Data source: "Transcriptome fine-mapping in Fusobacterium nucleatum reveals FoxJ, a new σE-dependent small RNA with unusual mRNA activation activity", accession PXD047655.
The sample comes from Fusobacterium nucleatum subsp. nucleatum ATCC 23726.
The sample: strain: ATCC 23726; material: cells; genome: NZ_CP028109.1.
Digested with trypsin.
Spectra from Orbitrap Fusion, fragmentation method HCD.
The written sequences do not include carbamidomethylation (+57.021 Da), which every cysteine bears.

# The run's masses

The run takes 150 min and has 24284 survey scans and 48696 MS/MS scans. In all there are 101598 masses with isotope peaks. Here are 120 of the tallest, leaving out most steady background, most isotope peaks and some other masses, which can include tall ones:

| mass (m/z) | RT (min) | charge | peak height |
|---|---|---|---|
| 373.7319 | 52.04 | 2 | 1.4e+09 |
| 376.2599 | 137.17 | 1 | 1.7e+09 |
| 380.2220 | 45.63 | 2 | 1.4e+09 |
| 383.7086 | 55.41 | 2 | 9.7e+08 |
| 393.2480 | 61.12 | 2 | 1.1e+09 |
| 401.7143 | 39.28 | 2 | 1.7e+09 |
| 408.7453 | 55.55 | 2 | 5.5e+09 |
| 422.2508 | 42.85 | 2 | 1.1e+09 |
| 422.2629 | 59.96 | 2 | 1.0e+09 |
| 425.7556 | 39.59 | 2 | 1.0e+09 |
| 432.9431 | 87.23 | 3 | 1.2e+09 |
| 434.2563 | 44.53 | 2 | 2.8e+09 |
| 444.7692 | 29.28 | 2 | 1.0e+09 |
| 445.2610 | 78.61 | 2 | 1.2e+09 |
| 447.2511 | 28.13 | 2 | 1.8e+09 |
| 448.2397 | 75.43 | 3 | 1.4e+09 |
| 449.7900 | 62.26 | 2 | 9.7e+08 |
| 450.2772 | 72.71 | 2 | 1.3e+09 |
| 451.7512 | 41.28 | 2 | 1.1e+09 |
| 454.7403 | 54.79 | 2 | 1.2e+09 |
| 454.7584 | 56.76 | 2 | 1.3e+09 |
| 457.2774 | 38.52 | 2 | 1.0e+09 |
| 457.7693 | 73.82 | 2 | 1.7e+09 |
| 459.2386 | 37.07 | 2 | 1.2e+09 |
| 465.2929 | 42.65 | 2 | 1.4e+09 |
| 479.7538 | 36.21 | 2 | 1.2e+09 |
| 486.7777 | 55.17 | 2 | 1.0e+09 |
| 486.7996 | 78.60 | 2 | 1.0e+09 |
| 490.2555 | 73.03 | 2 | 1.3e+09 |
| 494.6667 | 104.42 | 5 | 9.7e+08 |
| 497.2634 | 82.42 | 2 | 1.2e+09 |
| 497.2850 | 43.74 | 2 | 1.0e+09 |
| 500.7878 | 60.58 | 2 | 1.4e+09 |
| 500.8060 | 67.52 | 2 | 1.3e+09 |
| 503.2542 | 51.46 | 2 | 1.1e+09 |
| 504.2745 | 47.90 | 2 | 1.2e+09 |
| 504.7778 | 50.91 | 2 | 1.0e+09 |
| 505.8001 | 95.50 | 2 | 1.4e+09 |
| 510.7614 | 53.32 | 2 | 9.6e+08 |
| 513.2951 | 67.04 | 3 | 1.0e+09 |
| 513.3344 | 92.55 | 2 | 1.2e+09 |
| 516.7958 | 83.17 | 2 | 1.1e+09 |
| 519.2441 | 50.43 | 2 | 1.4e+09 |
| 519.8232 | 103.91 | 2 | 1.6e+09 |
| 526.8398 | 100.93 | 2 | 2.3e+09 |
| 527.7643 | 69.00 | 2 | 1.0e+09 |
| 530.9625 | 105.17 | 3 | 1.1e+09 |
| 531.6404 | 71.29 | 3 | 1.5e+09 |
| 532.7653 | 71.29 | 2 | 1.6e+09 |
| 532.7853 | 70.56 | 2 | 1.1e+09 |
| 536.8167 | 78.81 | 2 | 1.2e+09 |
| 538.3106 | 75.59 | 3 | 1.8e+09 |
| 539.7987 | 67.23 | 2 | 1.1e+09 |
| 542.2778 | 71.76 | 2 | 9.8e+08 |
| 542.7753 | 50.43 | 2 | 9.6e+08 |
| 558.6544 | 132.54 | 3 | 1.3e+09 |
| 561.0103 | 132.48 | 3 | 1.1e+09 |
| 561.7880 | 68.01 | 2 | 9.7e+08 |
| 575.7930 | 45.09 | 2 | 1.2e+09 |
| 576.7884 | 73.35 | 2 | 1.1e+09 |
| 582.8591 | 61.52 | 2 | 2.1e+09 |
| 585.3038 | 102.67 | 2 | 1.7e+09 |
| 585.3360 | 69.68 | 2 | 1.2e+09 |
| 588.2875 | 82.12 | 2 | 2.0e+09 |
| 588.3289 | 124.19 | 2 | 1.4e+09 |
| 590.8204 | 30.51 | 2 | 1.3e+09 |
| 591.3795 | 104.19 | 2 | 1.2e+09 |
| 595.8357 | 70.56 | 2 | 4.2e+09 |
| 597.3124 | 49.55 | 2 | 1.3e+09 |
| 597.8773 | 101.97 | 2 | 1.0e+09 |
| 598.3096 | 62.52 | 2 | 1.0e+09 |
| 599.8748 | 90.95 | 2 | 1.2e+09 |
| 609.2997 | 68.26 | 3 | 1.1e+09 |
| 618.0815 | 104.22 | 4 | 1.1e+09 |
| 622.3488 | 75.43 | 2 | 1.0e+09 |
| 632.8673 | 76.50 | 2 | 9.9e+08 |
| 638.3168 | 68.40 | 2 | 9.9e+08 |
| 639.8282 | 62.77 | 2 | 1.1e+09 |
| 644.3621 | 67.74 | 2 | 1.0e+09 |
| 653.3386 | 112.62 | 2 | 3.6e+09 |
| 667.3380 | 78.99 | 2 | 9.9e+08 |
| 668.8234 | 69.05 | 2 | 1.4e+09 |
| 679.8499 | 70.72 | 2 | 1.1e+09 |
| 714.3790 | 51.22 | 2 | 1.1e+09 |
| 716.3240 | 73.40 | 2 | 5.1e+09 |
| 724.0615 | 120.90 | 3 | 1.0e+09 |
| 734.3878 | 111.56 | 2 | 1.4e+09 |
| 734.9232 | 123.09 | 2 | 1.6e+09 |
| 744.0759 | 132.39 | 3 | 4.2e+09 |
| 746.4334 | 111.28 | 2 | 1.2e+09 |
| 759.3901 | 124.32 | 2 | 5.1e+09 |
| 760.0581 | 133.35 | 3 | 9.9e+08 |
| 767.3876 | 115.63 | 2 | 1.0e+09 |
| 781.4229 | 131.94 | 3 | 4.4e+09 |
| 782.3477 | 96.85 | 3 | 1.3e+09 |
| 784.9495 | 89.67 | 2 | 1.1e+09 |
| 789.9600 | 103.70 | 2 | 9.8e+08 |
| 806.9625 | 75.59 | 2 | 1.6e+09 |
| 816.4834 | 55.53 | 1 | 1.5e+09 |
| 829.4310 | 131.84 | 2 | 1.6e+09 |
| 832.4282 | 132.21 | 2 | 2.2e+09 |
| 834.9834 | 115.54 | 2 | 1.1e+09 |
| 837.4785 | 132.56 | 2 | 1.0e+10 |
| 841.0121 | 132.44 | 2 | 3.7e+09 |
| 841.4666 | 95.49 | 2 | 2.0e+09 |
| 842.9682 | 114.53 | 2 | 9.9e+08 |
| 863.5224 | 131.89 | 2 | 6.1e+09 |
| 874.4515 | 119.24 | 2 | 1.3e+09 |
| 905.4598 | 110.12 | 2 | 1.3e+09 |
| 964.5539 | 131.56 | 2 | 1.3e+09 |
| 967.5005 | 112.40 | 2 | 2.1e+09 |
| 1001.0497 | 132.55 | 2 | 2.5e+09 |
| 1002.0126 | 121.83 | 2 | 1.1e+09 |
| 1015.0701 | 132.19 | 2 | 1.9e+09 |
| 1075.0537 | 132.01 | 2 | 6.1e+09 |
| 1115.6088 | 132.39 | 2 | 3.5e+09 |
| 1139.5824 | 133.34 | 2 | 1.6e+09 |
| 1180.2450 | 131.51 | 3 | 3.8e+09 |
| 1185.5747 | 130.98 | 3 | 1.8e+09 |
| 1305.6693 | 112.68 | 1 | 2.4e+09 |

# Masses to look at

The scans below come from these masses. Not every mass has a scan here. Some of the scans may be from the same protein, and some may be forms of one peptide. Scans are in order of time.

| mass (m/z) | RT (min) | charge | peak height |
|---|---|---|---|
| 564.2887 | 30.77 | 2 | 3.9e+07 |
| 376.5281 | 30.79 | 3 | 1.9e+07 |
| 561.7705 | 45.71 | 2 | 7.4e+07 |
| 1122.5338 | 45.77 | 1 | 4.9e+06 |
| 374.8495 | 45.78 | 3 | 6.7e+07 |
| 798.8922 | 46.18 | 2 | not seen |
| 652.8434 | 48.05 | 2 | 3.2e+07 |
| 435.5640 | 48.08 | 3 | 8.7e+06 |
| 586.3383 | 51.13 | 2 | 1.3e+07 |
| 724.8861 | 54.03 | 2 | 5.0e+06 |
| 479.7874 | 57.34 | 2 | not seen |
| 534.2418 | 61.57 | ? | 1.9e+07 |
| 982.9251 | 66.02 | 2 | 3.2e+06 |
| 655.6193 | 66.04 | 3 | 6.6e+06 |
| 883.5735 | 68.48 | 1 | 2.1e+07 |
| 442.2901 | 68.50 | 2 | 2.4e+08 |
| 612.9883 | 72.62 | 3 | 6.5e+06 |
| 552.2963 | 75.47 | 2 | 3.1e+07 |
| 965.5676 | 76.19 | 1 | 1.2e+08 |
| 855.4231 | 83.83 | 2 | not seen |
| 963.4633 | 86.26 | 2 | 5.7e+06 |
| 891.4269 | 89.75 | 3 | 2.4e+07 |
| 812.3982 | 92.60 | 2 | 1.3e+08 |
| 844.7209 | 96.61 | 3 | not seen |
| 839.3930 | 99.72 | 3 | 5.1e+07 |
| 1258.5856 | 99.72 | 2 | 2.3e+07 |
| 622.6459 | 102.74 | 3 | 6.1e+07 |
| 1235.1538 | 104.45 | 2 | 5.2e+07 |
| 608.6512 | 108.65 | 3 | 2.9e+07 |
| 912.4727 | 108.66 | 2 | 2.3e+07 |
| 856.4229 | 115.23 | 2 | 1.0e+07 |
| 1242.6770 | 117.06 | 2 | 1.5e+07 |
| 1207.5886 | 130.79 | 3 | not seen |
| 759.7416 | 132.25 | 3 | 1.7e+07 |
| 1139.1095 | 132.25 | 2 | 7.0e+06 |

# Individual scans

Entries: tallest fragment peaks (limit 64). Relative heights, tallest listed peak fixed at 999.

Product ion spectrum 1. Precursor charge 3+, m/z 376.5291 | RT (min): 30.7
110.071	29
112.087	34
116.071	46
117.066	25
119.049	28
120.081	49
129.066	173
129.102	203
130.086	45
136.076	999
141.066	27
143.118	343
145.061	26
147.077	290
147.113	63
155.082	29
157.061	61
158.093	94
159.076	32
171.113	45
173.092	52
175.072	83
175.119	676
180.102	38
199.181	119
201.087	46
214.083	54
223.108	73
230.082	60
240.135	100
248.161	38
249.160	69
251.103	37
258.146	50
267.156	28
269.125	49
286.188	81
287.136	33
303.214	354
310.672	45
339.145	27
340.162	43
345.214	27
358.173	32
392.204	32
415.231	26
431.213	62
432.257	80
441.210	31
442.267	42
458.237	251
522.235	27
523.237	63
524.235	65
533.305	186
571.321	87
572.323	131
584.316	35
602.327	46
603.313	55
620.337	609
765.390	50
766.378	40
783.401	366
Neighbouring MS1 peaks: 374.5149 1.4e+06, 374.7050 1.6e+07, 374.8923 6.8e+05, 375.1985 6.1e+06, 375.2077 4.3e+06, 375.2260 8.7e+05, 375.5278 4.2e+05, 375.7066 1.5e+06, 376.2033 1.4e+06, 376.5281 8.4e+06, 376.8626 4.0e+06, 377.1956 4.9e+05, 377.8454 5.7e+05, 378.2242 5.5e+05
Fragment matches:
175.119: y1 +R
303.214: y2 +K
432.257: y3 +E
533.305: y4 +T
267.156: y4++
620.337: y5 +S
310.672: y5++
783.401: y6 +Y
392.204: y6++
175.072: b2 +SS
158.093: y1-NH3
286.188: y2-NH3
415.231: y3-NH3
602.327: y5-H2O
603.313: y5-NH3
765.390: y6-H2O
766.378: y6-NH3
157.061: b2-H2O
214.083: b3-H2O
147.077: a2
117.066: int(SG-CO)
143.118: int(GL-CO)
145.061: int(SG)
171.113: int(GL)
223.108: int(YS-CO)
240.135: int(EK-H2O)
251.103: int(YS)
258.146: int(EK)
112.087: imm. R-NH3
136.076: imm. Y
Match: SSGLYSTEKR
Confidence in the match: 0.99
Other contenders: none in contention

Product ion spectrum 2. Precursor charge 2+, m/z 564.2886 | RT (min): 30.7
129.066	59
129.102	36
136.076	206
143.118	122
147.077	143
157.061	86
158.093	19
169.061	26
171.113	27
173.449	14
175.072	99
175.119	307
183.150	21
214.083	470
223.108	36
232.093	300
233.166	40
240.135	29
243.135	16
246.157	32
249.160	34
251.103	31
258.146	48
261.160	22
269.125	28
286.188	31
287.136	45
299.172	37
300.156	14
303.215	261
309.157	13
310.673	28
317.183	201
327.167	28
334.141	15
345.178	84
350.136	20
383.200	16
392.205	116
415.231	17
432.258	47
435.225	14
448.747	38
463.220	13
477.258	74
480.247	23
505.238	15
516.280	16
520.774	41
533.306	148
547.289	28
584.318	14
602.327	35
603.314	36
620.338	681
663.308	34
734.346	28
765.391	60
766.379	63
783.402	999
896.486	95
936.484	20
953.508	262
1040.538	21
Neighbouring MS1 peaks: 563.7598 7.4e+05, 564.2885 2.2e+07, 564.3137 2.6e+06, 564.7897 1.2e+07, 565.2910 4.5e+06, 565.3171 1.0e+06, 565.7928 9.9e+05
The same neutral mass as scan 1, at another charge and at about the same time. The peaks in common include that scan's y1, y2, y3, y4, y5, y5++, y6 and y6++.
Fragment matches:
175.119: y1 +R
303.215: y2 +K
432.258: y3 +E
533.306: y4 +T
620.338: y5 +S
310.673: y5++
783.402: y6 +Y
392.205: y6++
896.486: y7 +L
448.747: y7++
953.508: y8 +G
477.258: y8++
1040.538: y9 +S
520.774: y9++
175.072: b2 +SS
232.093: b3 +G
345.178: b4 +L
158.093: y1-NH3
286.188: y2-NH3
415.231: y3-NH3
516.280: y4-NH3
602.327: y5-H2O
603.314: y5-NH3
765.391: y6-H2O
766.379: y6-NH3
383.200: y6-H2O++
936.484: y8-NH3
157.061: b2-H2O
214.083: b3-H2O
327.167: b4-H2O
147.077: a2
317.183: a4
143.118: int(GL-CO)
171.113: int(GL)
223.108: int(YS-CO)
240.135: int(EK-H2O)
251.103: int(YS)
258.146: int(EK)
136.076: imm. Y
Match: SSGLYSTEKR
Confidence in the match: 0.99
Other contenders: none in contention

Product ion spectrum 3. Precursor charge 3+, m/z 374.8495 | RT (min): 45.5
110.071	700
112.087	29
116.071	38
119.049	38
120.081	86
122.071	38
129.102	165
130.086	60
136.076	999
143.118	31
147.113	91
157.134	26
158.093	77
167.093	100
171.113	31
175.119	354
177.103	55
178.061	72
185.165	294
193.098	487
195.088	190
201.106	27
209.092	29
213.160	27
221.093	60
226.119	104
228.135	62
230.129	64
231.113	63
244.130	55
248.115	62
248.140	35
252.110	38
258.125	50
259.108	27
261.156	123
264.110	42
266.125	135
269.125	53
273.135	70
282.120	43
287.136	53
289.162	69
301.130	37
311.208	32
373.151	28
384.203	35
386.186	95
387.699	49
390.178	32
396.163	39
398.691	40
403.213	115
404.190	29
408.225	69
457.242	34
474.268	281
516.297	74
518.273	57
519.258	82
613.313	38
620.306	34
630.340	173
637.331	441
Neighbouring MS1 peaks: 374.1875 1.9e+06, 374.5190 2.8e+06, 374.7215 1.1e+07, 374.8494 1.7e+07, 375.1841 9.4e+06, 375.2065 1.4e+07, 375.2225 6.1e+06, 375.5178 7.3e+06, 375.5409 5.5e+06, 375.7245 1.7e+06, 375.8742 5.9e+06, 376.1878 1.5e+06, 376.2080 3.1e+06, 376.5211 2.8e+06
Fragment matches:
175.119: y1 +R
474.268: y4 +GLE
637.331: y5 +Y
387.699: y6++ +H
221.093: b2 +GY
158.093: y1-NH3
287.136: y2-NH3
457.242: y4-NH3
620.306: y5-NH3
193.098: a2
143.118: int(GL-CO)
167.093: int(GH-CO)
171.113: int(GL)
195.088: int(GH)
266.125: int(AGH)
273.135: int(HY-CO)
301.130: int(HY)
110.071: imm. H
112.087: imm. R-NH3
136.076: imm. Y
Match: GYAGHYGLER
Confidence in the match: 0.99
Other contenders: none in contention

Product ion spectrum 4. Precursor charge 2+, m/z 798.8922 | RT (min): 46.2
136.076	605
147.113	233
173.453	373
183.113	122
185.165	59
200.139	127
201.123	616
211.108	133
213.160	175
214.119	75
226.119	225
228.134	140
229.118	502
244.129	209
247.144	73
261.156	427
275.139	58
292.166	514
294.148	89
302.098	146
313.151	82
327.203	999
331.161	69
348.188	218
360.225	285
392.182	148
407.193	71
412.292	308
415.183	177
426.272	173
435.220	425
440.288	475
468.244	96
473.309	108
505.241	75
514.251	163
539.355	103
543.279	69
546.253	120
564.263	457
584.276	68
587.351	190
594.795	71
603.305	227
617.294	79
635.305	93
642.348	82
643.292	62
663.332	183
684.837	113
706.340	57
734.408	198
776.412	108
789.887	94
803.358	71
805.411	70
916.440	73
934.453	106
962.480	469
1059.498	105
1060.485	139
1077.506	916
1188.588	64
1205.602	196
Fragment matches:
147.113: y1 +K
261.156: y2 +N
348.188: y3 +S
435.220: y4 +S
564.263: y5 +E
663.332: y6 +V
776.412: y7 +L
962.480: y9 +GE
1077.506: y10 +N[+0.9840]
1205.602: y11 +K
603.305: y11++
684.837: y12++ +Y
229.118: b2 +EV
392.182: b3 +Y
635.305: b5 +KN[+0.9840]
934.453: b8 +GEL
244.129: y2-NH3
331.161: y3-NH3
546.253: y5-H2O
1059.498: y10-H2O
1060.485: y10-NH3
594.795: y11-NH3++
211.108: b2-H2O
617.294: b5-H2O
803.358: b7-H2O
916.440: b8-H2O
201.123: a2
789.887: precursor-H2O++
185.165: int(LV-CO)
213.160: int(LV)
292.166: int(YK)
302.098: int(N[+0.9840]GE)
407.193: int(YKN[+0.9840])
415.183: int(N[+0.9840]GEL)
136.076: imm. Y
Match: EVYKN[+0.9840]GELVESSNK
Confidence in the match: 0.99
Other contenders: none in contention

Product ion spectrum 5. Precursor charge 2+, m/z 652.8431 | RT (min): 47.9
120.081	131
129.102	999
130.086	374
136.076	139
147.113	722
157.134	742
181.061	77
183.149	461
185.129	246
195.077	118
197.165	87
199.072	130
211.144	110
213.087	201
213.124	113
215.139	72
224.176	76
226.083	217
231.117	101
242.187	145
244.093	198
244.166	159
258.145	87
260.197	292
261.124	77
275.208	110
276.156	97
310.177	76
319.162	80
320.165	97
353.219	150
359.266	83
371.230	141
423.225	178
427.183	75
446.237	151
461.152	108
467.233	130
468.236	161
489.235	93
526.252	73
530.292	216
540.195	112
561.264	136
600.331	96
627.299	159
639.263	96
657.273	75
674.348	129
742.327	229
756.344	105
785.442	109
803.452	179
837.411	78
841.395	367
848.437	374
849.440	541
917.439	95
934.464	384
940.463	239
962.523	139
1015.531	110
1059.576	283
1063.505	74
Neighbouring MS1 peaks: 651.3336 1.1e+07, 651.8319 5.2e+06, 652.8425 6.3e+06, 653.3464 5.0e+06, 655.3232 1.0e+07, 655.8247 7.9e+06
Fragment matches:
147.113: y1 +K
446.237: y4 +NNA
561.264: y5 +D
674.348: y6 +L
837.411: y7 +Y
934.464: y8 +P
1063.505: y9 +E
242.187: b2 +KL
371.230: b3 +E
129.102: y1-H2O
130.086: y1-NH3
917.439: y8-NH3
224.176: b2-H2O
353.219: b3-H2O
489.235: int(PYLD)
136.076: imm. Y
Match: KLEPYLDNNAK
Confidence in the match: 0.90
Other contenders: none in contention

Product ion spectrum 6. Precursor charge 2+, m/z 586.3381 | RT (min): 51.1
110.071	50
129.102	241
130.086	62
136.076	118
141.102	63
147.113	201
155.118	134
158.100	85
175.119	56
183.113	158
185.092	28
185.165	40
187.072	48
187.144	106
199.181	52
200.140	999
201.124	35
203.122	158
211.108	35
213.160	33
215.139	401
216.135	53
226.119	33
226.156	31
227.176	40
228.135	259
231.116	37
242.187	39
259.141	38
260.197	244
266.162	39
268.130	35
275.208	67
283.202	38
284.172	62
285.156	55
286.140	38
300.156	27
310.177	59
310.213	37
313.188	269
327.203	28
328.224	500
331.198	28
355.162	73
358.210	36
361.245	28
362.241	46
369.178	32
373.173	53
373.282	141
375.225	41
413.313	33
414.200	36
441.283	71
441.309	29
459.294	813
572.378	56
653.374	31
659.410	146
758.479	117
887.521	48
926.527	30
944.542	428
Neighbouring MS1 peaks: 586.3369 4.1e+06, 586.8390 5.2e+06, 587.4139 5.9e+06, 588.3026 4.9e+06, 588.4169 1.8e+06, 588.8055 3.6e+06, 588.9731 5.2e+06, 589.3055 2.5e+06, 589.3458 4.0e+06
Fragment matches:
147.113: y1 +K
275.208: y2 +K
362.241: y3 +S
459.294: y4 +P
572.378: y5 +I
659.410: y6 +S
758.479: y7 +V
887.521: y8 +E
944.542: y9 +G
228.135: b2 +NI
285.156: b3 +G
414.200: b4 +E
129.102: y1-H2O
130.086: y1-NH3
441.283: y4-H2O
926.527: y9-H2O
211.108: b2-NH3
268.130: b3-NH3
200.140: a2
183.113: int(SI-H2O)
185.092: int(PS)
187.072: int(GE)
201.124: int(SI)
216.135: int(SK)
286.140: int(GEV)
300.156: int(IGE)
313.188: int(PSK)
373.173: int(GEVS)
Match: NIGEVSIPSKK
Confidence in the match: 0.99
Other contenders: none in contention

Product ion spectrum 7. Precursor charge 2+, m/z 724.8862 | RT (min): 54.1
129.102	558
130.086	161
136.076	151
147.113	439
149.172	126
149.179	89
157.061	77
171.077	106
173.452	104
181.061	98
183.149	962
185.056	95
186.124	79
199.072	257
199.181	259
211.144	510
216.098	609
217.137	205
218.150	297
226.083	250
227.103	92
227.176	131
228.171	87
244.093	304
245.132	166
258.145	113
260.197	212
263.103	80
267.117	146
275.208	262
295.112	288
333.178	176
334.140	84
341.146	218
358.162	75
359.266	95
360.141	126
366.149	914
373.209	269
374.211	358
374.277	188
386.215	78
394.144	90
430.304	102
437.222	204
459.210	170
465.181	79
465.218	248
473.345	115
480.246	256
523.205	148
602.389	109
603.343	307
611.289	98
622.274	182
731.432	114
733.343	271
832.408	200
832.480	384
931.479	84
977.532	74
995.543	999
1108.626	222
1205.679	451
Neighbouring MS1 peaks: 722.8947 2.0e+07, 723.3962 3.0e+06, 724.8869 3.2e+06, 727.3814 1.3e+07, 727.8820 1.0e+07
Fragment matches:
147.113: y1 +K
275.208: y2 +K
374.277: y3 +V
473.345: y4 +V
602.389: y5 +E
731.432: y6 +E
832.480: y7 +T
995.543: y8 +Y
1108.626: y9 +I
1205.679: y10 +P
603.343: y10++
244.093: b2 +NE
341.146: b3 +P
129.102: y1-H2O
130.086: y1-NH3
977.532: y8-H2O
226.083: b2-H2O
216.098: a2
358.162: int(EEV)
360.141: int(TEE)
374.211: int(PIY)
459.210: int(TEEV)
523.205: int(YTEE)
733.343: int(PIYTEE)
136.076: imm. Y
Match: NEPIYTEEVVKK
Confidence in the match: 0.99
Other contenders: none in contention

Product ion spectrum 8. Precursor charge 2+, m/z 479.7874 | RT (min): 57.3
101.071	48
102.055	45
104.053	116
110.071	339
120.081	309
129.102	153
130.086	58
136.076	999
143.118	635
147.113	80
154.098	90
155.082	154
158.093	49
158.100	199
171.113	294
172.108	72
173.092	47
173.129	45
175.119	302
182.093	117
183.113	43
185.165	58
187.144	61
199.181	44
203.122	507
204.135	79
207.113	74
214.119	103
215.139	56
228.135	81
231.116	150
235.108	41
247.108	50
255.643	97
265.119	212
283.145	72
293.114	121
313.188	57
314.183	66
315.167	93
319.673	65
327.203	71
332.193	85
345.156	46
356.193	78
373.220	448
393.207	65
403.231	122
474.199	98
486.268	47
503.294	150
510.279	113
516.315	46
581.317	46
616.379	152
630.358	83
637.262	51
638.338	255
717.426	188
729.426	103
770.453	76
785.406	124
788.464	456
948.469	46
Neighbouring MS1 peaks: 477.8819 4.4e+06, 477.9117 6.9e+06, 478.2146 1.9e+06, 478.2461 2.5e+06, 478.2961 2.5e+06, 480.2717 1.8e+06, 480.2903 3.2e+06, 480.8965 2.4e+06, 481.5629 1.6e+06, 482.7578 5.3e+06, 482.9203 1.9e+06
Fragment matches:
175.119: y1 +R
503.294: y4 +NTL
616.379: y5 +L
717.426: y6 +T
788.464: y7 +A
171.113: b2 +AV
158.093: y1-NH3
486.268: y4-NH3
770.453: y7-H2O
143.118: a2
Match: AVATLNTLR
Confidence in the match: 0.99
Other contenders: none in contention
Further peaks fit a co-eluting peptide: QAYEYFGAHPTR [z=3] - y3 373.220, y4 510.279, y5 581.317, y6 638.338, y7 785.406, y8 948.469

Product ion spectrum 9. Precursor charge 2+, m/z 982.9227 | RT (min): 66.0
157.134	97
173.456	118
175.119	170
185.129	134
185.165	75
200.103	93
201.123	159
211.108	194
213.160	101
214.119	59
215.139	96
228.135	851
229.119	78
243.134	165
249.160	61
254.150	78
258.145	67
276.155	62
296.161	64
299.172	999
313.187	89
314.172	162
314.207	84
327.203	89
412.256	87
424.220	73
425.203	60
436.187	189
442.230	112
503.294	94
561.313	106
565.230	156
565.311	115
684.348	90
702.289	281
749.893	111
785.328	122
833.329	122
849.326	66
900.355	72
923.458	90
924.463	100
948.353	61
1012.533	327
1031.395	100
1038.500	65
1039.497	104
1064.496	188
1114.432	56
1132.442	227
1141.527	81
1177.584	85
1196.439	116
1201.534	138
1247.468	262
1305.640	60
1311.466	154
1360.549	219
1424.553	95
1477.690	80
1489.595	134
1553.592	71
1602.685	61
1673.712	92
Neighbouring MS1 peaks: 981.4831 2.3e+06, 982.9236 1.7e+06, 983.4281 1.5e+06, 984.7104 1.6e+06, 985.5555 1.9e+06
Fragment matches:
276.155: y2 +EK
436.187: y3 +C
565.230: y4 +E
702.289: y5 +H
833.329: y6 +M
948.353: y7 +D
1196.439: y9 +TM[+15.9949]
1311.466: y10 +D
1424.553: y11 +I
1553.592: y12 +E
228.135: b2 +VQ
299.172: b3 +A
412.256: b4 +L
258.145: y2-H2O
1031.395: y8-CH4SO
1132.442: y9-CH4SO
1247.468: y10-CH4SO
1360.549: y11-CH4SO
1489.595: y12-CH4SO
1602.685: y13-CH4SO
1673.712: y14-CH4SO
211.108: b2-NH3
296.161: int(ALE-H2O)
313.187: int(QAL)
314.172: int(ALE)
442.230: int(QALE)
Match: VQALEIDTM[+15.9949]DMHECEK
Confidence in the match: 0.95
Other contenders: none in contention

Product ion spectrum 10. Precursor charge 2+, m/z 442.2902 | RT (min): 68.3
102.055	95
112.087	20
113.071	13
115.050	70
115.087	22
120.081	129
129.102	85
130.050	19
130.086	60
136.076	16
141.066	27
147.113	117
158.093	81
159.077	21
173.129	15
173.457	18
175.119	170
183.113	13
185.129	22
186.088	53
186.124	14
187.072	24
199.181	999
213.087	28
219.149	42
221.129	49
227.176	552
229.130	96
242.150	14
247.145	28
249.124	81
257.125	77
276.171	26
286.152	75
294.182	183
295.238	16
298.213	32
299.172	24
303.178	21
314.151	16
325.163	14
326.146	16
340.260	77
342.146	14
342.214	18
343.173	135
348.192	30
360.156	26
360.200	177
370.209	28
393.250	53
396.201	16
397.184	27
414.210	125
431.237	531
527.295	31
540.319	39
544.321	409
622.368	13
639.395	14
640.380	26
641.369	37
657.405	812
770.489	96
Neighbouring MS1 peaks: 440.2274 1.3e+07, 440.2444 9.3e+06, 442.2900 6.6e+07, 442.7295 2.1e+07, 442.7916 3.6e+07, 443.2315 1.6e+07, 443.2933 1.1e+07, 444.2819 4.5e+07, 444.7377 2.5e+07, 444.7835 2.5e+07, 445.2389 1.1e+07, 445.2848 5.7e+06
Fragment matches:
175.119: y1 +R
303.178: y3 +GA
360.200: y4 +G
431.237: y5 +A
544.321: y6 +I
657.405: y7 +L
770.489: y8 +I
227.176: b2 +II
340.260: b3 +L
158.093: y1-NH3
229.130: y2-NH3
286.152: y3-NH3
343.173: y4-NH3
414.210: y5-NH3
527.295: y6-NH3
640.380: y7-NH3
199.181: a2
115.050: int(GG)
185.129: int(IA)
186.088: int(AGG)
242.150: int(IAG)
257.125: int(AGGA)
298.213: int(LIA)
299.172: int(IAGG)
112.087: imm. R-NH3
Match: IILIAGGAR
Confidence in the match: 0.99
Other contenders: none in contention

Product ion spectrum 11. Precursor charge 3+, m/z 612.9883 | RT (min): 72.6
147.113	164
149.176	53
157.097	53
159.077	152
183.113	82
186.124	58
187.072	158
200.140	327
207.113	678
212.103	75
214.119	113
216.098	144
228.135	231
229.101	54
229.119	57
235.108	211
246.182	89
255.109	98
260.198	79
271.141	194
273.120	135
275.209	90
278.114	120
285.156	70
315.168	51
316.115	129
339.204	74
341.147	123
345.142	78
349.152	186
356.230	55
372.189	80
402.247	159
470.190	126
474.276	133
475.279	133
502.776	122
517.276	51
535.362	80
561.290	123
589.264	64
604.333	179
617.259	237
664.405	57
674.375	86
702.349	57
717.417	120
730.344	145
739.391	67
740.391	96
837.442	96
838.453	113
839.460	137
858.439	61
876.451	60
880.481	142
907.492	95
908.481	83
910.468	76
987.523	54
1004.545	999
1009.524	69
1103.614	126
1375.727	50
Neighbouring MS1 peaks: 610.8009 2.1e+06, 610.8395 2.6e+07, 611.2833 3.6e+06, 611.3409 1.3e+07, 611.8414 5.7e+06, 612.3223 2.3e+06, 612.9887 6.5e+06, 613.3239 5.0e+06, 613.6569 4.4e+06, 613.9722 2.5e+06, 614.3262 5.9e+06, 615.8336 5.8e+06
Fragment matches:
147.113: y1 +K
275.209: y2 +K
535.362: y4 +FI
664.405: y5 +E
907.492: y7 +NE
1004.545: y8 +P
502.776: y8++
1103.614: y9 +V
1375.727: y12 +GSQ
235.108: b2 +AY
349.152: b3 +N
987.523: y8-NH3
589.264: b6-NH3
207.113: a2
255.109: int(GSQ-H2O)
273.120: int(GSQ)
285.156: int(NLG)
315.168: int(SQV)
341.147: int(PNE)
372.189: int(NLGS)
470.190: int(PNEE)
617.259: int(PNEEF)
730.344: int(PNEEFI)
Match: AYNLGSQVPNEEFIKK
Confidence in the match: 0.99
Other contenders: none in contention

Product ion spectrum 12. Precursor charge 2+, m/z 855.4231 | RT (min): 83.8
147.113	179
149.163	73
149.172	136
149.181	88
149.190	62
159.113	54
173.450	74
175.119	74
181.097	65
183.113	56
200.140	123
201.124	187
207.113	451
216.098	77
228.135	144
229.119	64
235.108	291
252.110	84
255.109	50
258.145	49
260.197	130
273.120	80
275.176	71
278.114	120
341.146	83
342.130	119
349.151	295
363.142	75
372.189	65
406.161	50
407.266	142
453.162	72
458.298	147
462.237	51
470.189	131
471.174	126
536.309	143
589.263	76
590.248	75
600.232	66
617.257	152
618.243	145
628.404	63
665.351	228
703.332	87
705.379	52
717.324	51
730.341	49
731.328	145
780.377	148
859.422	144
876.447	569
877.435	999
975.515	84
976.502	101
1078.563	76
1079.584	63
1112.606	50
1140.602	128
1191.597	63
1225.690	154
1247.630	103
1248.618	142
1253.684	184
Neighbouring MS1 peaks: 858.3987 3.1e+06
Relative to scan 11, this peptide measures about 127.11 Da lighter. Recurring here: that scan's b2, b3 and y1. Moved by the same mass: scan 11's y7 to 780.377 (y6 here), y8 to 877.435 (y7 here), y9 to 976.502 (y8 here), y12 to 1248.618 (y11 here).
Fragment matches:
147.113: y1 +K
260.197: y2 +I
407.266: y3 +F
536.309: y4 +E
665.351: y5 +E
780.377: y6 +N[+0.9840]
877.435: y7 +P
976.502: y8 +V
1191.597: y10 +SQ
1248.618: y11 +G
235.108: b2 +AY
349.151: b3 +N
462.237: b4 +L
859.422: y7-H2O
589.263: b6-NH3
717.324: b7-NH3
207.113: a2
200.140: int(NL-CO)
216.098: int(SQ)
228.135: int(NL)
255.109: int(GSQ-H2O)
258.145: int(LGS)
273.120: int(GSQ)
278.114: int(YN)
342.130: int(PN[+0.9840]E)
372.189: int(NLGS)
406.161: int(EEF)
471.174: int(PN[+0.9840]EE)
618.243: int(PN[+0.9840]EEF)
731.328: int(PN[+0.9840]EEFI)
Match: AYNLGSQVPN[+0.9840]EEFIK
Confidence in the match: 0.85
Other contenders: AYNLGSQ[+0.9840]VPNEEFIK (prob. 0.05)

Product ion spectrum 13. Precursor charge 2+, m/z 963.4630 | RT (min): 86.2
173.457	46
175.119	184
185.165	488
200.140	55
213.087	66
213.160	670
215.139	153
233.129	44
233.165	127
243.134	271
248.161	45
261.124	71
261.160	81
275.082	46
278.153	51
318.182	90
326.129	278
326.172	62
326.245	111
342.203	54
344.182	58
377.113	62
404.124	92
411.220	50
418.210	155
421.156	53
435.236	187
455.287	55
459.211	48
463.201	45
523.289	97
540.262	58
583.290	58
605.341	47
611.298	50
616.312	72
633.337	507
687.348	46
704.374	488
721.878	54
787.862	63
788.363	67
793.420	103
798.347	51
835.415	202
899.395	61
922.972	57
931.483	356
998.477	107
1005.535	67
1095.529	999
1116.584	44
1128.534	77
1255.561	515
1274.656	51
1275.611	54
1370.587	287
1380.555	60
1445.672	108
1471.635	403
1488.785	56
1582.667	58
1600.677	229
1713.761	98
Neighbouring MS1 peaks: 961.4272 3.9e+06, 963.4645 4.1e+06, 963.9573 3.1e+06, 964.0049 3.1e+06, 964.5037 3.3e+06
Fragment matches:
175.119: y1 +R
435.236: y3 +PY
633.337: y5 +PT
704.374: y6 +A
835.415: y7 +M
998.477: y8 +Y
1095.529: y9 +P
1255.561: y10 +C
1370.587: y11 +D
1471.635: y12 +T
1600.677: y13 +E
1713.761: y14 +I
213.160: b2 +LV
326.245: b3 +I
455.287: b4 +E
418.210: y3-NH3
616.312: y5-NH3
687.348: y6-NH3
1582.667: y13-H2O
185.165: a2
215.139: int(IE-CO)
233.129: int(PY-CO)
243.134: int(IE)
261.124: int(PY)
326.172: int(IET-H2O)
342.203: int(VIE)
344.182: int(IET)
377.113: int(TDC)
421.156: int(CPY)
459.211: int(IETD)
463.201: int(PYMA)
Match: LVIETDCPYMAPTPYR
Confidence in the match: 0.99
Other contenders: none in contention
Further peaks fit a co-eluting peptide: FLGAGVSYCATCDGAFTK [z=2] - y2 248.161, b2 261.160, b3 318.182, y5 523.289, y7 798.347, y8 899.395, y12 1380.555

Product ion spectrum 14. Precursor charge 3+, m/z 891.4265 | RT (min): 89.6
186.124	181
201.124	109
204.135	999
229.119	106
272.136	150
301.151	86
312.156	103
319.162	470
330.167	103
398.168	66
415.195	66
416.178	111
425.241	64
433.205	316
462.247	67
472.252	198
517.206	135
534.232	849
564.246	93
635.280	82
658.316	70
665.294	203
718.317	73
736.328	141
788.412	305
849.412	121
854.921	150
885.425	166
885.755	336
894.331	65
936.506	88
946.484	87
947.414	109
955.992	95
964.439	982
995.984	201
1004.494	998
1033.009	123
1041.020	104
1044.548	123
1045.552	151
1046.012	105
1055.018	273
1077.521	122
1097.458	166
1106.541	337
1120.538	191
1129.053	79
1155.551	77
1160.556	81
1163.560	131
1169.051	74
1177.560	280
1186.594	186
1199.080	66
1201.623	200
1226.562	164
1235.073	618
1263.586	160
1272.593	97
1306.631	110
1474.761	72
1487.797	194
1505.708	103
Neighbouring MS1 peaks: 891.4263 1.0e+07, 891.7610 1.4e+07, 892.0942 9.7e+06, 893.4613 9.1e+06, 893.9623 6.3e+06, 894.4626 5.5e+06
Fragment matches:
204.135: y2 +GK
319.162: y3 +D
433.205: y4 +N
564.246: y5 +M
665.294: y6 +T
1097.458: y10
854.921: y15++
272.136: b2 +RD
534.232: b4 +FD
635.280: b5 +T
736.328: b6 +T
849.412: b7 +L
964.439: b8 +D
1077.521: b9 +L
1306.631: b11 +TQ
788.412: b13++ +IR
1004.494: b17++
1055.018: b18++ +T
1120.538: b19++ +M
1177.560: b20++ +N
1235.073: b21++ +D
1263.586: b22++ +G
186.124: y2-H2O
301.151: y3-H2O
415.195: y4-H2O
416.178: y4-NH3
517.206: b4-NH3
718.317: b6-H2O
947.414: b8-NH3
1160.556: b10-H2O
995.984: b17-NH3++
1046.012: b18-H2O++
1169.051: b20-NH3++
1226.562: b21-NH3++
885.425: precursor-H2O+++
885.755: precursor-NH3+++
201.124: int(LD-CO)
229.119: int(LD)
312.156: int(TLD-H2O)
330.167: int(TLD)
Match: RDFDTTLDLTQIRPYGDTMNDGK
Confidence in the match: 0.99
Other contenders: none in contention

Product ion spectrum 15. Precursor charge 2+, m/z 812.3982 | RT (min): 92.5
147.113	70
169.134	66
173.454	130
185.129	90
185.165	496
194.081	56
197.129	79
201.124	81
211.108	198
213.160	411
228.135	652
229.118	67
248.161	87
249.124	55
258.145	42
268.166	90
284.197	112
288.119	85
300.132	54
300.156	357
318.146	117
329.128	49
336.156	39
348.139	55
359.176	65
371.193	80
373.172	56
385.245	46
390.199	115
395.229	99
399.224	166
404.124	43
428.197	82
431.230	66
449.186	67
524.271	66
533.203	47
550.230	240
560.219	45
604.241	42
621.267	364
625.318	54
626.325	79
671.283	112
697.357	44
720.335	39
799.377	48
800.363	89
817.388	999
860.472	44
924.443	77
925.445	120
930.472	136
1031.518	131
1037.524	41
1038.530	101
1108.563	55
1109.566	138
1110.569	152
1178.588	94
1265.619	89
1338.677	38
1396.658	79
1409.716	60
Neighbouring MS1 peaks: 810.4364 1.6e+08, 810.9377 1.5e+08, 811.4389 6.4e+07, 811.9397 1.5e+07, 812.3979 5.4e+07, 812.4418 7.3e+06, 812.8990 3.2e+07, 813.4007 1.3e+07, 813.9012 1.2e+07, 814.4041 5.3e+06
Fragment matches:
147.113: y1 +K
390.199: y3 +NE
550.230: y4 +C
621.267: y5 +A
720.335: y6 +V
817.388: y7 +P
930.472: y8 +L
1031.518: y9 +T
1178.588: y10 +F
1265.619: y11 +S
1396.658: y12 +M
228.135: b2 +VQ
359.176: b3 +M
258.145: y2-H2O
373.172: y3-NH3
533.203: y4-NH3
604.241: y5-NH3
799.377: y7-H2O
800.363: y7-NH3
211.108: b2-NH3
428.197: b4-H2O
169.134: int(PV-CO)
197.129: int(PV)
249.124: int(FT)
268.166: int(PVA)
318.146: int(SFT-H2O)
336.156: int(SFT)
404.124: int(CNE)
671.283: int(PVACNE)
Match: VQMSFTLPVACNEK
Confidence in the match: 0.99
Other contenders: none in contention

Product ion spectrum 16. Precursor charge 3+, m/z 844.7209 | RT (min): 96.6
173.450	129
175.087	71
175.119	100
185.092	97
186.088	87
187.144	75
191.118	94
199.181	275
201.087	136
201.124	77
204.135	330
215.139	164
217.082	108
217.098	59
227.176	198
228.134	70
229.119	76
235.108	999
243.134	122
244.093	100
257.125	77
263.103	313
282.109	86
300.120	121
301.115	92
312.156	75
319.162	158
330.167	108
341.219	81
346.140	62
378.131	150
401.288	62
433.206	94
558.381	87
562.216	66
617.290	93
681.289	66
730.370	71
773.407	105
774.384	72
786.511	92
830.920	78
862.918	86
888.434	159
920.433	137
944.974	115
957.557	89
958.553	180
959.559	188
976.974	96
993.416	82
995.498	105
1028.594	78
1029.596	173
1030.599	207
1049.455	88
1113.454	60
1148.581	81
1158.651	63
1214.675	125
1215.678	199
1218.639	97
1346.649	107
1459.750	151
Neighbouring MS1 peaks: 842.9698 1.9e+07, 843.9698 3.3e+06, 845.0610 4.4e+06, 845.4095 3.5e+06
Relative to scan 14, the neutral mass is about 140.12 Da lighter. Shared peaks include scan 14's y2, y3 and y4.
Fragment matches:
204.135: y2 +GK
319.162: y3 +D
433.206: y4 +N
681.289: y6 +TM[+15.9949]
1113.454: y10
862.918: y15++
920.433: y16++ +D
263.103: b2 +DF
378.131: b3 +D
976.974: b17++
282.109: y5-NH3++
617.290: y6-CH4SO
1049.455: y10-CH4SO
830.920: y15-CH4SO++
888.434: y16-CH4SO++
562.216: b5-H2O
235.108: a2
312.156: int(TLD-H2O)
330.167: int(TLD)
Match: DFDTTLDLTQIRPYGDTM[+15.9949]NDGK
Confidence in the match: 0.90
Other contenders: none in contention

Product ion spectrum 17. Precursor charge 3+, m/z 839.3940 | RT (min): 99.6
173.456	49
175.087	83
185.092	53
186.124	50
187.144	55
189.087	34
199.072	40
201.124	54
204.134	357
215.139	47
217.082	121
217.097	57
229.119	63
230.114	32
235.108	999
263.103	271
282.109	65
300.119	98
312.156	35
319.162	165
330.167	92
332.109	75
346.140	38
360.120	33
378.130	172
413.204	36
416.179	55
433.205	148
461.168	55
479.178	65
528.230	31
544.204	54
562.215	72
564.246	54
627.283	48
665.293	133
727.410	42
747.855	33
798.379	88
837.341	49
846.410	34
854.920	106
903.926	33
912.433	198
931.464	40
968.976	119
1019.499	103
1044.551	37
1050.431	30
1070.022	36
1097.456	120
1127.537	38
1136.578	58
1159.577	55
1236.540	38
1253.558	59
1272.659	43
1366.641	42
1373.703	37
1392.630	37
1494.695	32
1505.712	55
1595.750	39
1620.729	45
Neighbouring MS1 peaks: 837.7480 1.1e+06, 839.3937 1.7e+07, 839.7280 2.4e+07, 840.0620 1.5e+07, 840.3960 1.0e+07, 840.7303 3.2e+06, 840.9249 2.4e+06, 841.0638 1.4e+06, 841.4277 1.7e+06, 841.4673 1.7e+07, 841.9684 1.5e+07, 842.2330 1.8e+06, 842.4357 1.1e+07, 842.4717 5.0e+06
Against scan 16, the neutral mass is about 15.98 Da lighter. The peaks in common include scan 16's b2, b3, y2, y3 and y4. Shifted by that mass, divided by the ion's charge: that scan's y6 to 665.293, y10 to 1097.456, y15++ to 854.920, y16++ to 912.433.
Fragment matches:
204.134: y2 +GK
319.162: y3 +D
433.205: y4 +N
564.246: y5 +M
665.293: y6 +T
837.341: y8 +GD
1097.456: y10 +PY
1253.558: y11 +R
627.283: y11++
1366.641: y12 +I
1494.695: y13 +Q
747.855: y13++
1595.750: y14 +T
798.379: y14++
854.920: y15++ +L
912.433: y16++ +D
968.976: y17++ +L
1019.499: y18++ +T
1070.022: y19++ +T
1127.537: y20++ +D
263.103: b2 +DF
378.130: b3 +D
479.178: b4 +T
186.124: y2-H2O
416.179: y4-NH3
1236.540: y11-NH3
846.410: y15-NH3++
903.926: y16-NH3++
360.120: b3-H2O
461.168: b4-H2O
562.215: b5-H2O
235.108: a2
187.144: int(TL-CO)
189.087: int(DT-CO)
199.072: int(DT-H2O)
201.124: int(LD-CO)
215.139: int(TL)
217.082: int(DT)
229.119: int(LD)
230.114: int(TQ)
312.156: int(TLD-H2O)
330.167: int(TLD)
Match: DFDTTLDLTQIRPYGDTMNDGK
Confidence in the match: 0.99
Other contenders: none in contention

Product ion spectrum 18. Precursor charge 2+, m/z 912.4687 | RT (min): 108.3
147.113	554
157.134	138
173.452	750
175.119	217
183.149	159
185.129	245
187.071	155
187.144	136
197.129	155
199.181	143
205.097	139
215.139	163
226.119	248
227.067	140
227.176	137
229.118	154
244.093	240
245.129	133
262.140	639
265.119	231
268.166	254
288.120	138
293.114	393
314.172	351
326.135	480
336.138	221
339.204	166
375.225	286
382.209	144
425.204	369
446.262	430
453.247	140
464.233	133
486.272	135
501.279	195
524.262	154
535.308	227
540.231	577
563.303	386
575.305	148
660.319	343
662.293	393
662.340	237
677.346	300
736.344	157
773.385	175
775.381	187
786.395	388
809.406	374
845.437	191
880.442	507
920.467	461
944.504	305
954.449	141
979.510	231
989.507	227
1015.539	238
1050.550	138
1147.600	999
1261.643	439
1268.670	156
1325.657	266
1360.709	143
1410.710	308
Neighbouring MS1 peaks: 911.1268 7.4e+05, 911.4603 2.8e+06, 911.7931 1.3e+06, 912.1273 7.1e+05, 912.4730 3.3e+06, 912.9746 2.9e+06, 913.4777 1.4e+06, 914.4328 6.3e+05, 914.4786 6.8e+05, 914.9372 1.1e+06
Fragment matches:
147.113: y1 +K
262.140: y2 +D
375.225: y3 +L
446.262: y4 +A
575.305: y5 +E
662.340: y6 +S
809.406: y7 +F
880.442: y8 +A
979.510: y9 +V
1050.550: y10 +A
1147.600: y11 +P
1261.643: y12 +N
1360.709: y13 +V
464.233: b4
563.303: b5 +V
677.346: b6 +N
845.437: b8 +PA
944.504: b9 +V
1015.539: b10 +A
660.319: b6-NH3
535.308: a5
157.134: int(AL-CO)
185.129: int(AL)
205.097: int(GF)
229.118: int(LD)
268.166: int(PAV)
288.120: int(SEA)
314.172: int(EAL)
336.138: int(MGF)
339.204: int(PAVA)
382.209: int(VNPA)
486.272: int(PAVAF)
Match: KMGFVNPAVAFSEALDK
Confidence in the match: 0.99
Other contenders: none in contention

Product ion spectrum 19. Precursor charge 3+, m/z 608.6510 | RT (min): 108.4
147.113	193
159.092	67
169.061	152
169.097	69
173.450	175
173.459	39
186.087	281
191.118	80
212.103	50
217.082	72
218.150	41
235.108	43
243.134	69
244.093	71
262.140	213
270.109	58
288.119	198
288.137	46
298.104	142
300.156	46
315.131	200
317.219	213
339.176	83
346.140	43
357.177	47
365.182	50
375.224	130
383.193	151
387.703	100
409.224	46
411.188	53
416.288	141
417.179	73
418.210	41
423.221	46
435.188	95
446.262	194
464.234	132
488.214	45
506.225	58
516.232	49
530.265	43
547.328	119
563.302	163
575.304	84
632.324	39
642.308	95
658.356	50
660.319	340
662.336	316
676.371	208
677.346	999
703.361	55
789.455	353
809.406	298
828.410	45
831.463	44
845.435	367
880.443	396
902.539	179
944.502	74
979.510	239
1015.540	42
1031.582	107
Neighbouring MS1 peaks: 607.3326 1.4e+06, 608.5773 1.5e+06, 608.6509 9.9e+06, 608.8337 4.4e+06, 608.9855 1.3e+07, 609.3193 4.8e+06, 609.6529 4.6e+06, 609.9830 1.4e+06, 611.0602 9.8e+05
The same neutral mass as scan 18, at another charge and at about the same time. Recurring here: scan 18's y2, y3, y4, y5, y6, y7, y8 and y9.
Fragment matches:
147.113: y1 +K
262.140: y2 +D
375.224: y3 +L
446.262: y4 +A
575.304: y5 +E
662.336: y6 +S
809.406: y7 +F
880.443: y8 +A
979.510: y9 +V
464.234: b4
563.302: b5 +V
677.346: b6 +N
339.176: b6++
387.703: b7++ +P
845.435: b8 +A
423.221: b8++
944.502: b9 +V
1015.540: b10 +A
660.319: b6-NH3
828.410: b8-NH3
169.097: int(PA)
212.103: int(NP)
217.082: int(SE)
235.108: int(FS)
270.109: int(SEA-H2O)
288.119: int(SEA)
300.156: int(ALD)
418.210: int(GFVN)
435.188: int(AFSE)
Match: KMGFVNPAVAFSEALDK
Confidence in the match: 0.99
Other contenders: none in contention
Further peaks fit a co-eluting peptide: ANELLEMVGLK [z=2] - b2 186.087, b3 315.131, y3 317.219, y4 416.288, y5 547.328, y6 676.371, y7 789.455, y8 902.539, y9 1031.582

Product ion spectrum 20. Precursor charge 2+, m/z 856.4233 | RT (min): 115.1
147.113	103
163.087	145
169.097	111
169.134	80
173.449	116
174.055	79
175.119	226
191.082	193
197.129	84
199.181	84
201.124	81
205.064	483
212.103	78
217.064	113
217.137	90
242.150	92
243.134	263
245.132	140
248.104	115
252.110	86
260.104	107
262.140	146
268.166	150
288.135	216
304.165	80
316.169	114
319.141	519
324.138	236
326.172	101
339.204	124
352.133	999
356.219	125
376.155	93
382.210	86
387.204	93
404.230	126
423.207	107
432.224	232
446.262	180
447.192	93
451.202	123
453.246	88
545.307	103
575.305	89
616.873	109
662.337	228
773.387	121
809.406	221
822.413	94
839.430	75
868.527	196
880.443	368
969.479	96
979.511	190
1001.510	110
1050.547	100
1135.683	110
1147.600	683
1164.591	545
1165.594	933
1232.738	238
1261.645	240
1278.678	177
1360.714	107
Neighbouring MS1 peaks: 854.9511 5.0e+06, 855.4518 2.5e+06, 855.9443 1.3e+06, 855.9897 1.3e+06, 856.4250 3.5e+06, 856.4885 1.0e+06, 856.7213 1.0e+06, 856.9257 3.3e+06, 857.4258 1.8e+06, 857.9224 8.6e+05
Against scan 18, this peptide measures about 112.09 Da lighter. Shared peaks include that scan's y6, y7, y8, y9, y10, y11, y12 and y13. Moved by the same mass: scan 18's b4 to 352.133 (b3 here), b5 to 451.202 (b4 here).
Fragment matches:
147.113: y1 +K
262.140: y2 +D
446.262: y4 +AL
575.305: y5 +E
662.337: y6 +S
809.406: y7 +F
880.443: y8 +A
979.511: y9 +V
1050.547: y10 +A
1147.600: y11 +P
1261.645: y12 +N
1360.714: y13 +V
205.064: b2 +M[+15.9949]G
352.133: b3 +F
451.202: b4 +V
288.135: b3-CH4SO
387.204: b4-CH4SO
324.138: a3
423.207: a4
242.150: int(AVA)
268.166: int(PAV)
304.165: int(GFV)
339.204: int(PAVA)
382.210: int(VNPA)
Match: M[+15.9949]GFVNPAVAFSEALDK
Confidence in the match: 0.99
Other contenders: none in contention

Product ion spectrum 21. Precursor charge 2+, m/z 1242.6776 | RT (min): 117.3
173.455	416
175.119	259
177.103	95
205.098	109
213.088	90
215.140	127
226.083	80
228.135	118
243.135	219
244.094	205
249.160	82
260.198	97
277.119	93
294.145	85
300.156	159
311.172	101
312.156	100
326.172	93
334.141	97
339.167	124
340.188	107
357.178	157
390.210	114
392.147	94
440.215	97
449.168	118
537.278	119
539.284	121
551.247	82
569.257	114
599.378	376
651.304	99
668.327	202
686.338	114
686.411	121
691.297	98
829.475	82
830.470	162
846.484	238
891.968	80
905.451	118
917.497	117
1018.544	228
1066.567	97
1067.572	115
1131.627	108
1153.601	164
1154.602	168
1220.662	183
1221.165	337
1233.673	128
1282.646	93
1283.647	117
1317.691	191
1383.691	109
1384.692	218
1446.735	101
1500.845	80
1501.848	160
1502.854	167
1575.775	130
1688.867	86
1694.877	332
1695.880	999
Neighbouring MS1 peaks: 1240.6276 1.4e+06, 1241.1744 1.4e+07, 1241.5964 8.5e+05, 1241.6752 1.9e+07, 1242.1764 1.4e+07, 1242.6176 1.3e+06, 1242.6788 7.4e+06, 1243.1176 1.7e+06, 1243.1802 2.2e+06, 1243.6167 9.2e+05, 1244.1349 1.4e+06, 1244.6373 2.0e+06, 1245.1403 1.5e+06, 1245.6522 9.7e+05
Fragment matches: none
Match: unknown
A peptide near this m/z would explain some peaks: LEGFEDVPTLTESGYPVIFGSAR [z=2] - y1 175.119, b2 243.135, b3 300.156, y4 390.210, y5 537.278, b6 691.297, y8 846.484, y10 1066.567, y11 1153.601, y12 1282.646, y13 1383.691, y16 1694.877

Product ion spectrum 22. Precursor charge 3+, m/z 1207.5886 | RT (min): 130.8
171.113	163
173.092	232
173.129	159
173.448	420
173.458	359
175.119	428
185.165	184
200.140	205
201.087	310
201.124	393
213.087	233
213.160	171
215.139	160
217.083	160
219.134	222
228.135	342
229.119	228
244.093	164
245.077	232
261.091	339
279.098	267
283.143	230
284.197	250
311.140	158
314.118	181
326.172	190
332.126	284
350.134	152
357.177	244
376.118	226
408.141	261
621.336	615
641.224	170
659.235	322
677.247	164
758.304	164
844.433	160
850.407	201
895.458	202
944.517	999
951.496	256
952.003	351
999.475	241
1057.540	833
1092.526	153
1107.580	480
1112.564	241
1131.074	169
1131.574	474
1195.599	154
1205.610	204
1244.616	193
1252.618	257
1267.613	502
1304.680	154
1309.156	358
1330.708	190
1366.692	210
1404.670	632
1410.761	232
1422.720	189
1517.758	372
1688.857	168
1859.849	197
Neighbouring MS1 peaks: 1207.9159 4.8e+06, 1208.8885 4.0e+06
Fragment matches:
175.119: y1 +R
944.517: y9
1107.580: y10 +Y
1267.613: y11 +C
1404.670: y12 +H
1517.758: y13 +L
844.433: y15++ +GI
951.496: y17++ +IT
1057.540: y19++ +PD
1131.074: y20++ +F
1195.599: y21++ +E
1252.618: y22++ +N
1309.156: y23++ +L
1422.720: y25++ +NI
201.087: b2 +EA
332.126: b3 +M
677.247: b6 +EDT
314.118: b3-H2O
659.235: b6-H2O
758.304: b7-H2O
173.092: a2
171.113: int(GI)
173.129: int(TV-CO)
200.140: int(AK)
201.124: int(TV)
213.087: int(PD)
215.139: int(IT)
217.083: int(DT)
228.135: int(NI)
229.119: int(DI)
244.093: int(NE)
245.077: int(ED)
261.091: int(ME)
284.197: int(GIL)
326.172: int(PDI)
357.177: int(LNE)
376.118: int(MED)
952.003: y17++ isotope
1131.574: y20++ isotope
Match: EAMEDTVNILNEFPDITGILHCYPGSVETAKR via the M+1 peak
Confidence in the match: 0.99
Other contenders: none in contention

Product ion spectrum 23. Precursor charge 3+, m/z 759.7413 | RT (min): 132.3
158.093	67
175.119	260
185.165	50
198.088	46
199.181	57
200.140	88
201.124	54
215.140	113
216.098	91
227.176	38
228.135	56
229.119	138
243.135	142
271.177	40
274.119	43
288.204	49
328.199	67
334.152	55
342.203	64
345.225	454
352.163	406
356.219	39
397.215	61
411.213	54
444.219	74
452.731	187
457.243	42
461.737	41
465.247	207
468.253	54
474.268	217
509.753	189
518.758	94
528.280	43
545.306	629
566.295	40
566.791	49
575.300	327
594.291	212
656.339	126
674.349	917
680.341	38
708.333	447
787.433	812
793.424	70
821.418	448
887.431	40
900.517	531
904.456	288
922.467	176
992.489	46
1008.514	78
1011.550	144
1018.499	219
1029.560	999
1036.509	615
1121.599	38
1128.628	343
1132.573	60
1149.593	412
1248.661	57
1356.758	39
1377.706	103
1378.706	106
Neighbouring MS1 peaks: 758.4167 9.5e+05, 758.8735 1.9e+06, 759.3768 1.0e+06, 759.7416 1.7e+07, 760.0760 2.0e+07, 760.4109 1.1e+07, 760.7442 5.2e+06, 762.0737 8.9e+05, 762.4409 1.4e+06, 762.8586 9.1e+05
Fragment matches:
175.119: y1 +R
288.204: y2 +L
345.225: y3 +G
474.268: y4 +E
545.306: y5 +A
674.349: y6 +E
787.433: y7 +L
900.517: y8 +L
1029.560: y9 +E
1128.628: y10 +V
352.163: b3 +DVH
465.247: b4 +I
594.291: b5 +E
708.333: b6 +N
821.418: b7 +L
411.213: b7++
922.467: b8 +T
461.737: b8++
1036.509: b9 +N
518.758: b9++
1149.593: b10 +L
575.300: b10++
1248.661: b11 +V
1377.706: b12 +E
158.093: y1-NH3
271.177: y2-NH3
328.199: y3-NH3
457.243: y4-NH3
528.280: y5-NH3
656.339: y6-H2O
1011.550: y9-H2O
334.152: b3-H2O
904.456: b8-H2O
452.731: b8-H2O++
1018.499: b9-H2O
509.753: b9-H2O++
1132.573: b10-NH3
566.295: b10-H2O++
566.791: b10-NH3++
680.341: a6
793.424: a7
1008.514: a9
1121.599: a10
198.088: int(TN-H2O)
199.181: int(LL-CO)
200.140: int(NL-CO)
201.124: int(VE-CO)
215.140: int(LT)
216.098: int(TN)
227.176: int(LL)
228.135: int(NL)
229.119: int(VE)
243.135: int(IE)
342.203: int(LVE)
356.219: int(ELL)
1378.706: b12 isotope
Match: DVHIENLTNLVELLEAEGLR
Confidence in the match: 0.99
Other contenders: none in contention

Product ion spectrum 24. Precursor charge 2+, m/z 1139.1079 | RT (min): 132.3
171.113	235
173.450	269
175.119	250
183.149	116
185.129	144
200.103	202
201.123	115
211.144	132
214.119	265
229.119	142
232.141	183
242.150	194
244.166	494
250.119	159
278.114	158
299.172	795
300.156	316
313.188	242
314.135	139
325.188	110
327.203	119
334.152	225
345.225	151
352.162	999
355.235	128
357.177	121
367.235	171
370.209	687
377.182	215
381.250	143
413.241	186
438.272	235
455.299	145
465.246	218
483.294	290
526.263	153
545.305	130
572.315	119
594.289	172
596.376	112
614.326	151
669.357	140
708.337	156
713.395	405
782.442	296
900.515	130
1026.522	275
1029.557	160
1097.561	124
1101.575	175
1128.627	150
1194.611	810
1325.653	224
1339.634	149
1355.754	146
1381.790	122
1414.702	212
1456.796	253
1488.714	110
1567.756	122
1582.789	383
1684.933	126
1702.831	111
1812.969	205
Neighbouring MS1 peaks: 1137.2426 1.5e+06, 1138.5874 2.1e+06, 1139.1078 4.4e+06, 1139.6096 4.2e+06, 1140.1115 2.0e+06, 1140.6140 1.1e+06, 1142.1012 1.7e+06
The same neutral mass as scan 23, at another charge and at about the same time. Recurring here: that scan's b5, b6, y1, y3, y5, y8, y9 and y10.
Fragment matches:
175.119: y1 +R
345.225: y3 +GL
545.305: y5 +AE
900.515: y8 +LLE
1029.557: y9 +E
1128.627: y10 +V
1355.754: y12 +NL
1456.796: y13 +T
1812.969: y16 +ENL
352.162: b3 +DVH
465.246: b4 +I
594.289: b5 +E
708.337: b6 +N
334.152: b3-H2O
300.156: int(EGL)
327.203: int(NLV)
357.177: int(IEN)
Match: DVHIENLTNLVELLEAEGLR
Confidence in the match: 0.99
Other contenders: none in contention

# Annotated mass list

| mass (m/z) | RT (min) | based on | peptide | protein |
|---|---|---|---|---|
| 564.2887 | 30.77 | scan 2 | SSGLYSTEKR | FN1862 |
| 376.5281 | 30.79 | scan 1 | SSGLYSTEKR | FN1862 |
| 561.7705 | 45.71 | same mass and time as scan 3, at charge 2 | GYAGHYGLER | FN1862 |
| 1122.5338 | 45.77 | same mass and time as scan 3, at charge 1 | GYAGHYGLER | FN1862 |
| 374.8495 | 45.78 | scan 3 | GYAGHYGLER | FN1862 |
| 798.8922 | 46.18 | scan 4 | EVYKN[+0.9840]GELVESSNK | MORN repeat protein (D5RBK3) |
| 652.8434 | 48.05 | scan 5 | KLEPYLDNNAK | gspG |
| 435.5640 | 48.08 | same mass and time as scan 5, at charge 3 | KLEPYLDNNAK | gspG |
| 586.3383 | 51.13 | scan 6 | NIGEVSIPSKK | MORN repeat protein (D5RBK3) |
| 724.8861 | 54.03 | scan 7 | NEPIYTEEVVKK | tatD |
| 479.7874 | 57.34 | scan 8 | AVATLNTLR | gspG |
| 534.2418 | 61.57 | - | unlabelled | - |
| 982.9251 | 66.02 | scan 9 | VQALEIDTM[+15.9949]DMHECEK | FN1862 |
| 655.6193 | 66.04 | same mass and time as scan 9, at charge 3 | VQALEIDTM[+15.9949]DMHECEK | FN1862 |
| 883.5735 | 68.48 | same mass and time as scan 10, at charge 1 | IILIAGGAR | FN1862 |
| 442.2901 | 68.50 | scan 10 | IILIAGGAR | FN1862 |
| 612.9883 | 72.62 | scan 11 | AYNLGSQVPNEEFIKK | FN1862 |
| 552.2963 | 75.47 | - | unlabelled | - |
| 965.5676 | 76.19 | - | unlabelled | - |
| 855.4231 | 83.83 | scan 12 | AYNLGSQVPN[+0.9840]EEFIK (site uncertain) | FN1862 |
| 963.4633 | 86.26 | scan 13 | LVIETDCPYMAPTPYR | tatD |
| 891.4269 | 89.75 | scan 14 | RDFDTTLDLTQIRPYGDTMNDGK | FN1862 |
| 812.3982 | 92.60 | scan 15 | VQMSFTLPVACNEK | FN1862 |
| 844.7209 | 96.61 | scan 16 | DFDTTLDLTQIRPYGDTM[+15.9949]NDGK | FN1862 |
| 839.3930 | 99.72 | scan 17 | DFDTTLDLTQIRPYGDTMNDGK | FN1862 |
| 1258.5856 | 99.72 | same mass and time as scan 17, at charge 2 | DFDTTLDLTQIRPYGDTMNDGK | FN1862 |
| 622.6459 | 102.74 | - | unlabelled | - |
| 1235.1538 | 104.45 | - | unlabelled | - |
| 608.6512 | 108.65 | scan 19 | KMGFVNPAVAFSEALDK | FN1862 |
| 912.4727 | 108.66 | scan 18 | KMGFVNPAVAFSEALDK | FN1862 |
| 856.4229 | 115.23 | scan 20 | M[+15.9949]GFVNPAVAFSEALDK | FN1862 |
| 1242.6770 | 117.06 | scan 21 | unlabelled | - |
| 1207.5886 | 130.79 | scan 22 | EAMEDTVNILNEFPDITGILHCYPGSVETAKR via the M+1 peak | tatD |
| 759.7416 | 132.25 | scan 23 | DVHIENLTNLVELLEAEGLR | FN1862 |
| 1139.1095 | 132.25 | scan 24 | DVHIENLTNLVELLEAEGLR | FN1862 |

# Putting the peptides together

- Scans 1, 2, 3, 9, 10, 11, 12, 14, 15, 16, 17, 18, 19, 20, 23 and 24: 12 peptides of Lysine 5,6-aminomutase beta subunit (FN1862, Q8RHX8). These scans cover residues 2-47, 58-74, 96-111, 145-154, 160-175, 194-213 and 216-224 of its 263 residues.
- Scans 4 and 6: 2 peptides of MORN repeat protein (HMPREF0397_0588, D5RBK3). These scans cover residues 186-210 of its 351 residues.
- Scans 5 and 8: 2 peptides of Prepilin-type cleavage/methylation N-terminal domain protein (gspG, D5RCZ7). These scans cover residues 41-49 and 83-93 of its 158 residues.
- Scans 7, 13 and 22: 3 peptides of Hydrolase, TatD family (tatD, D5RCA4). These scans cover residues 131-162, 195-210 and 214-225 of its 252 residues.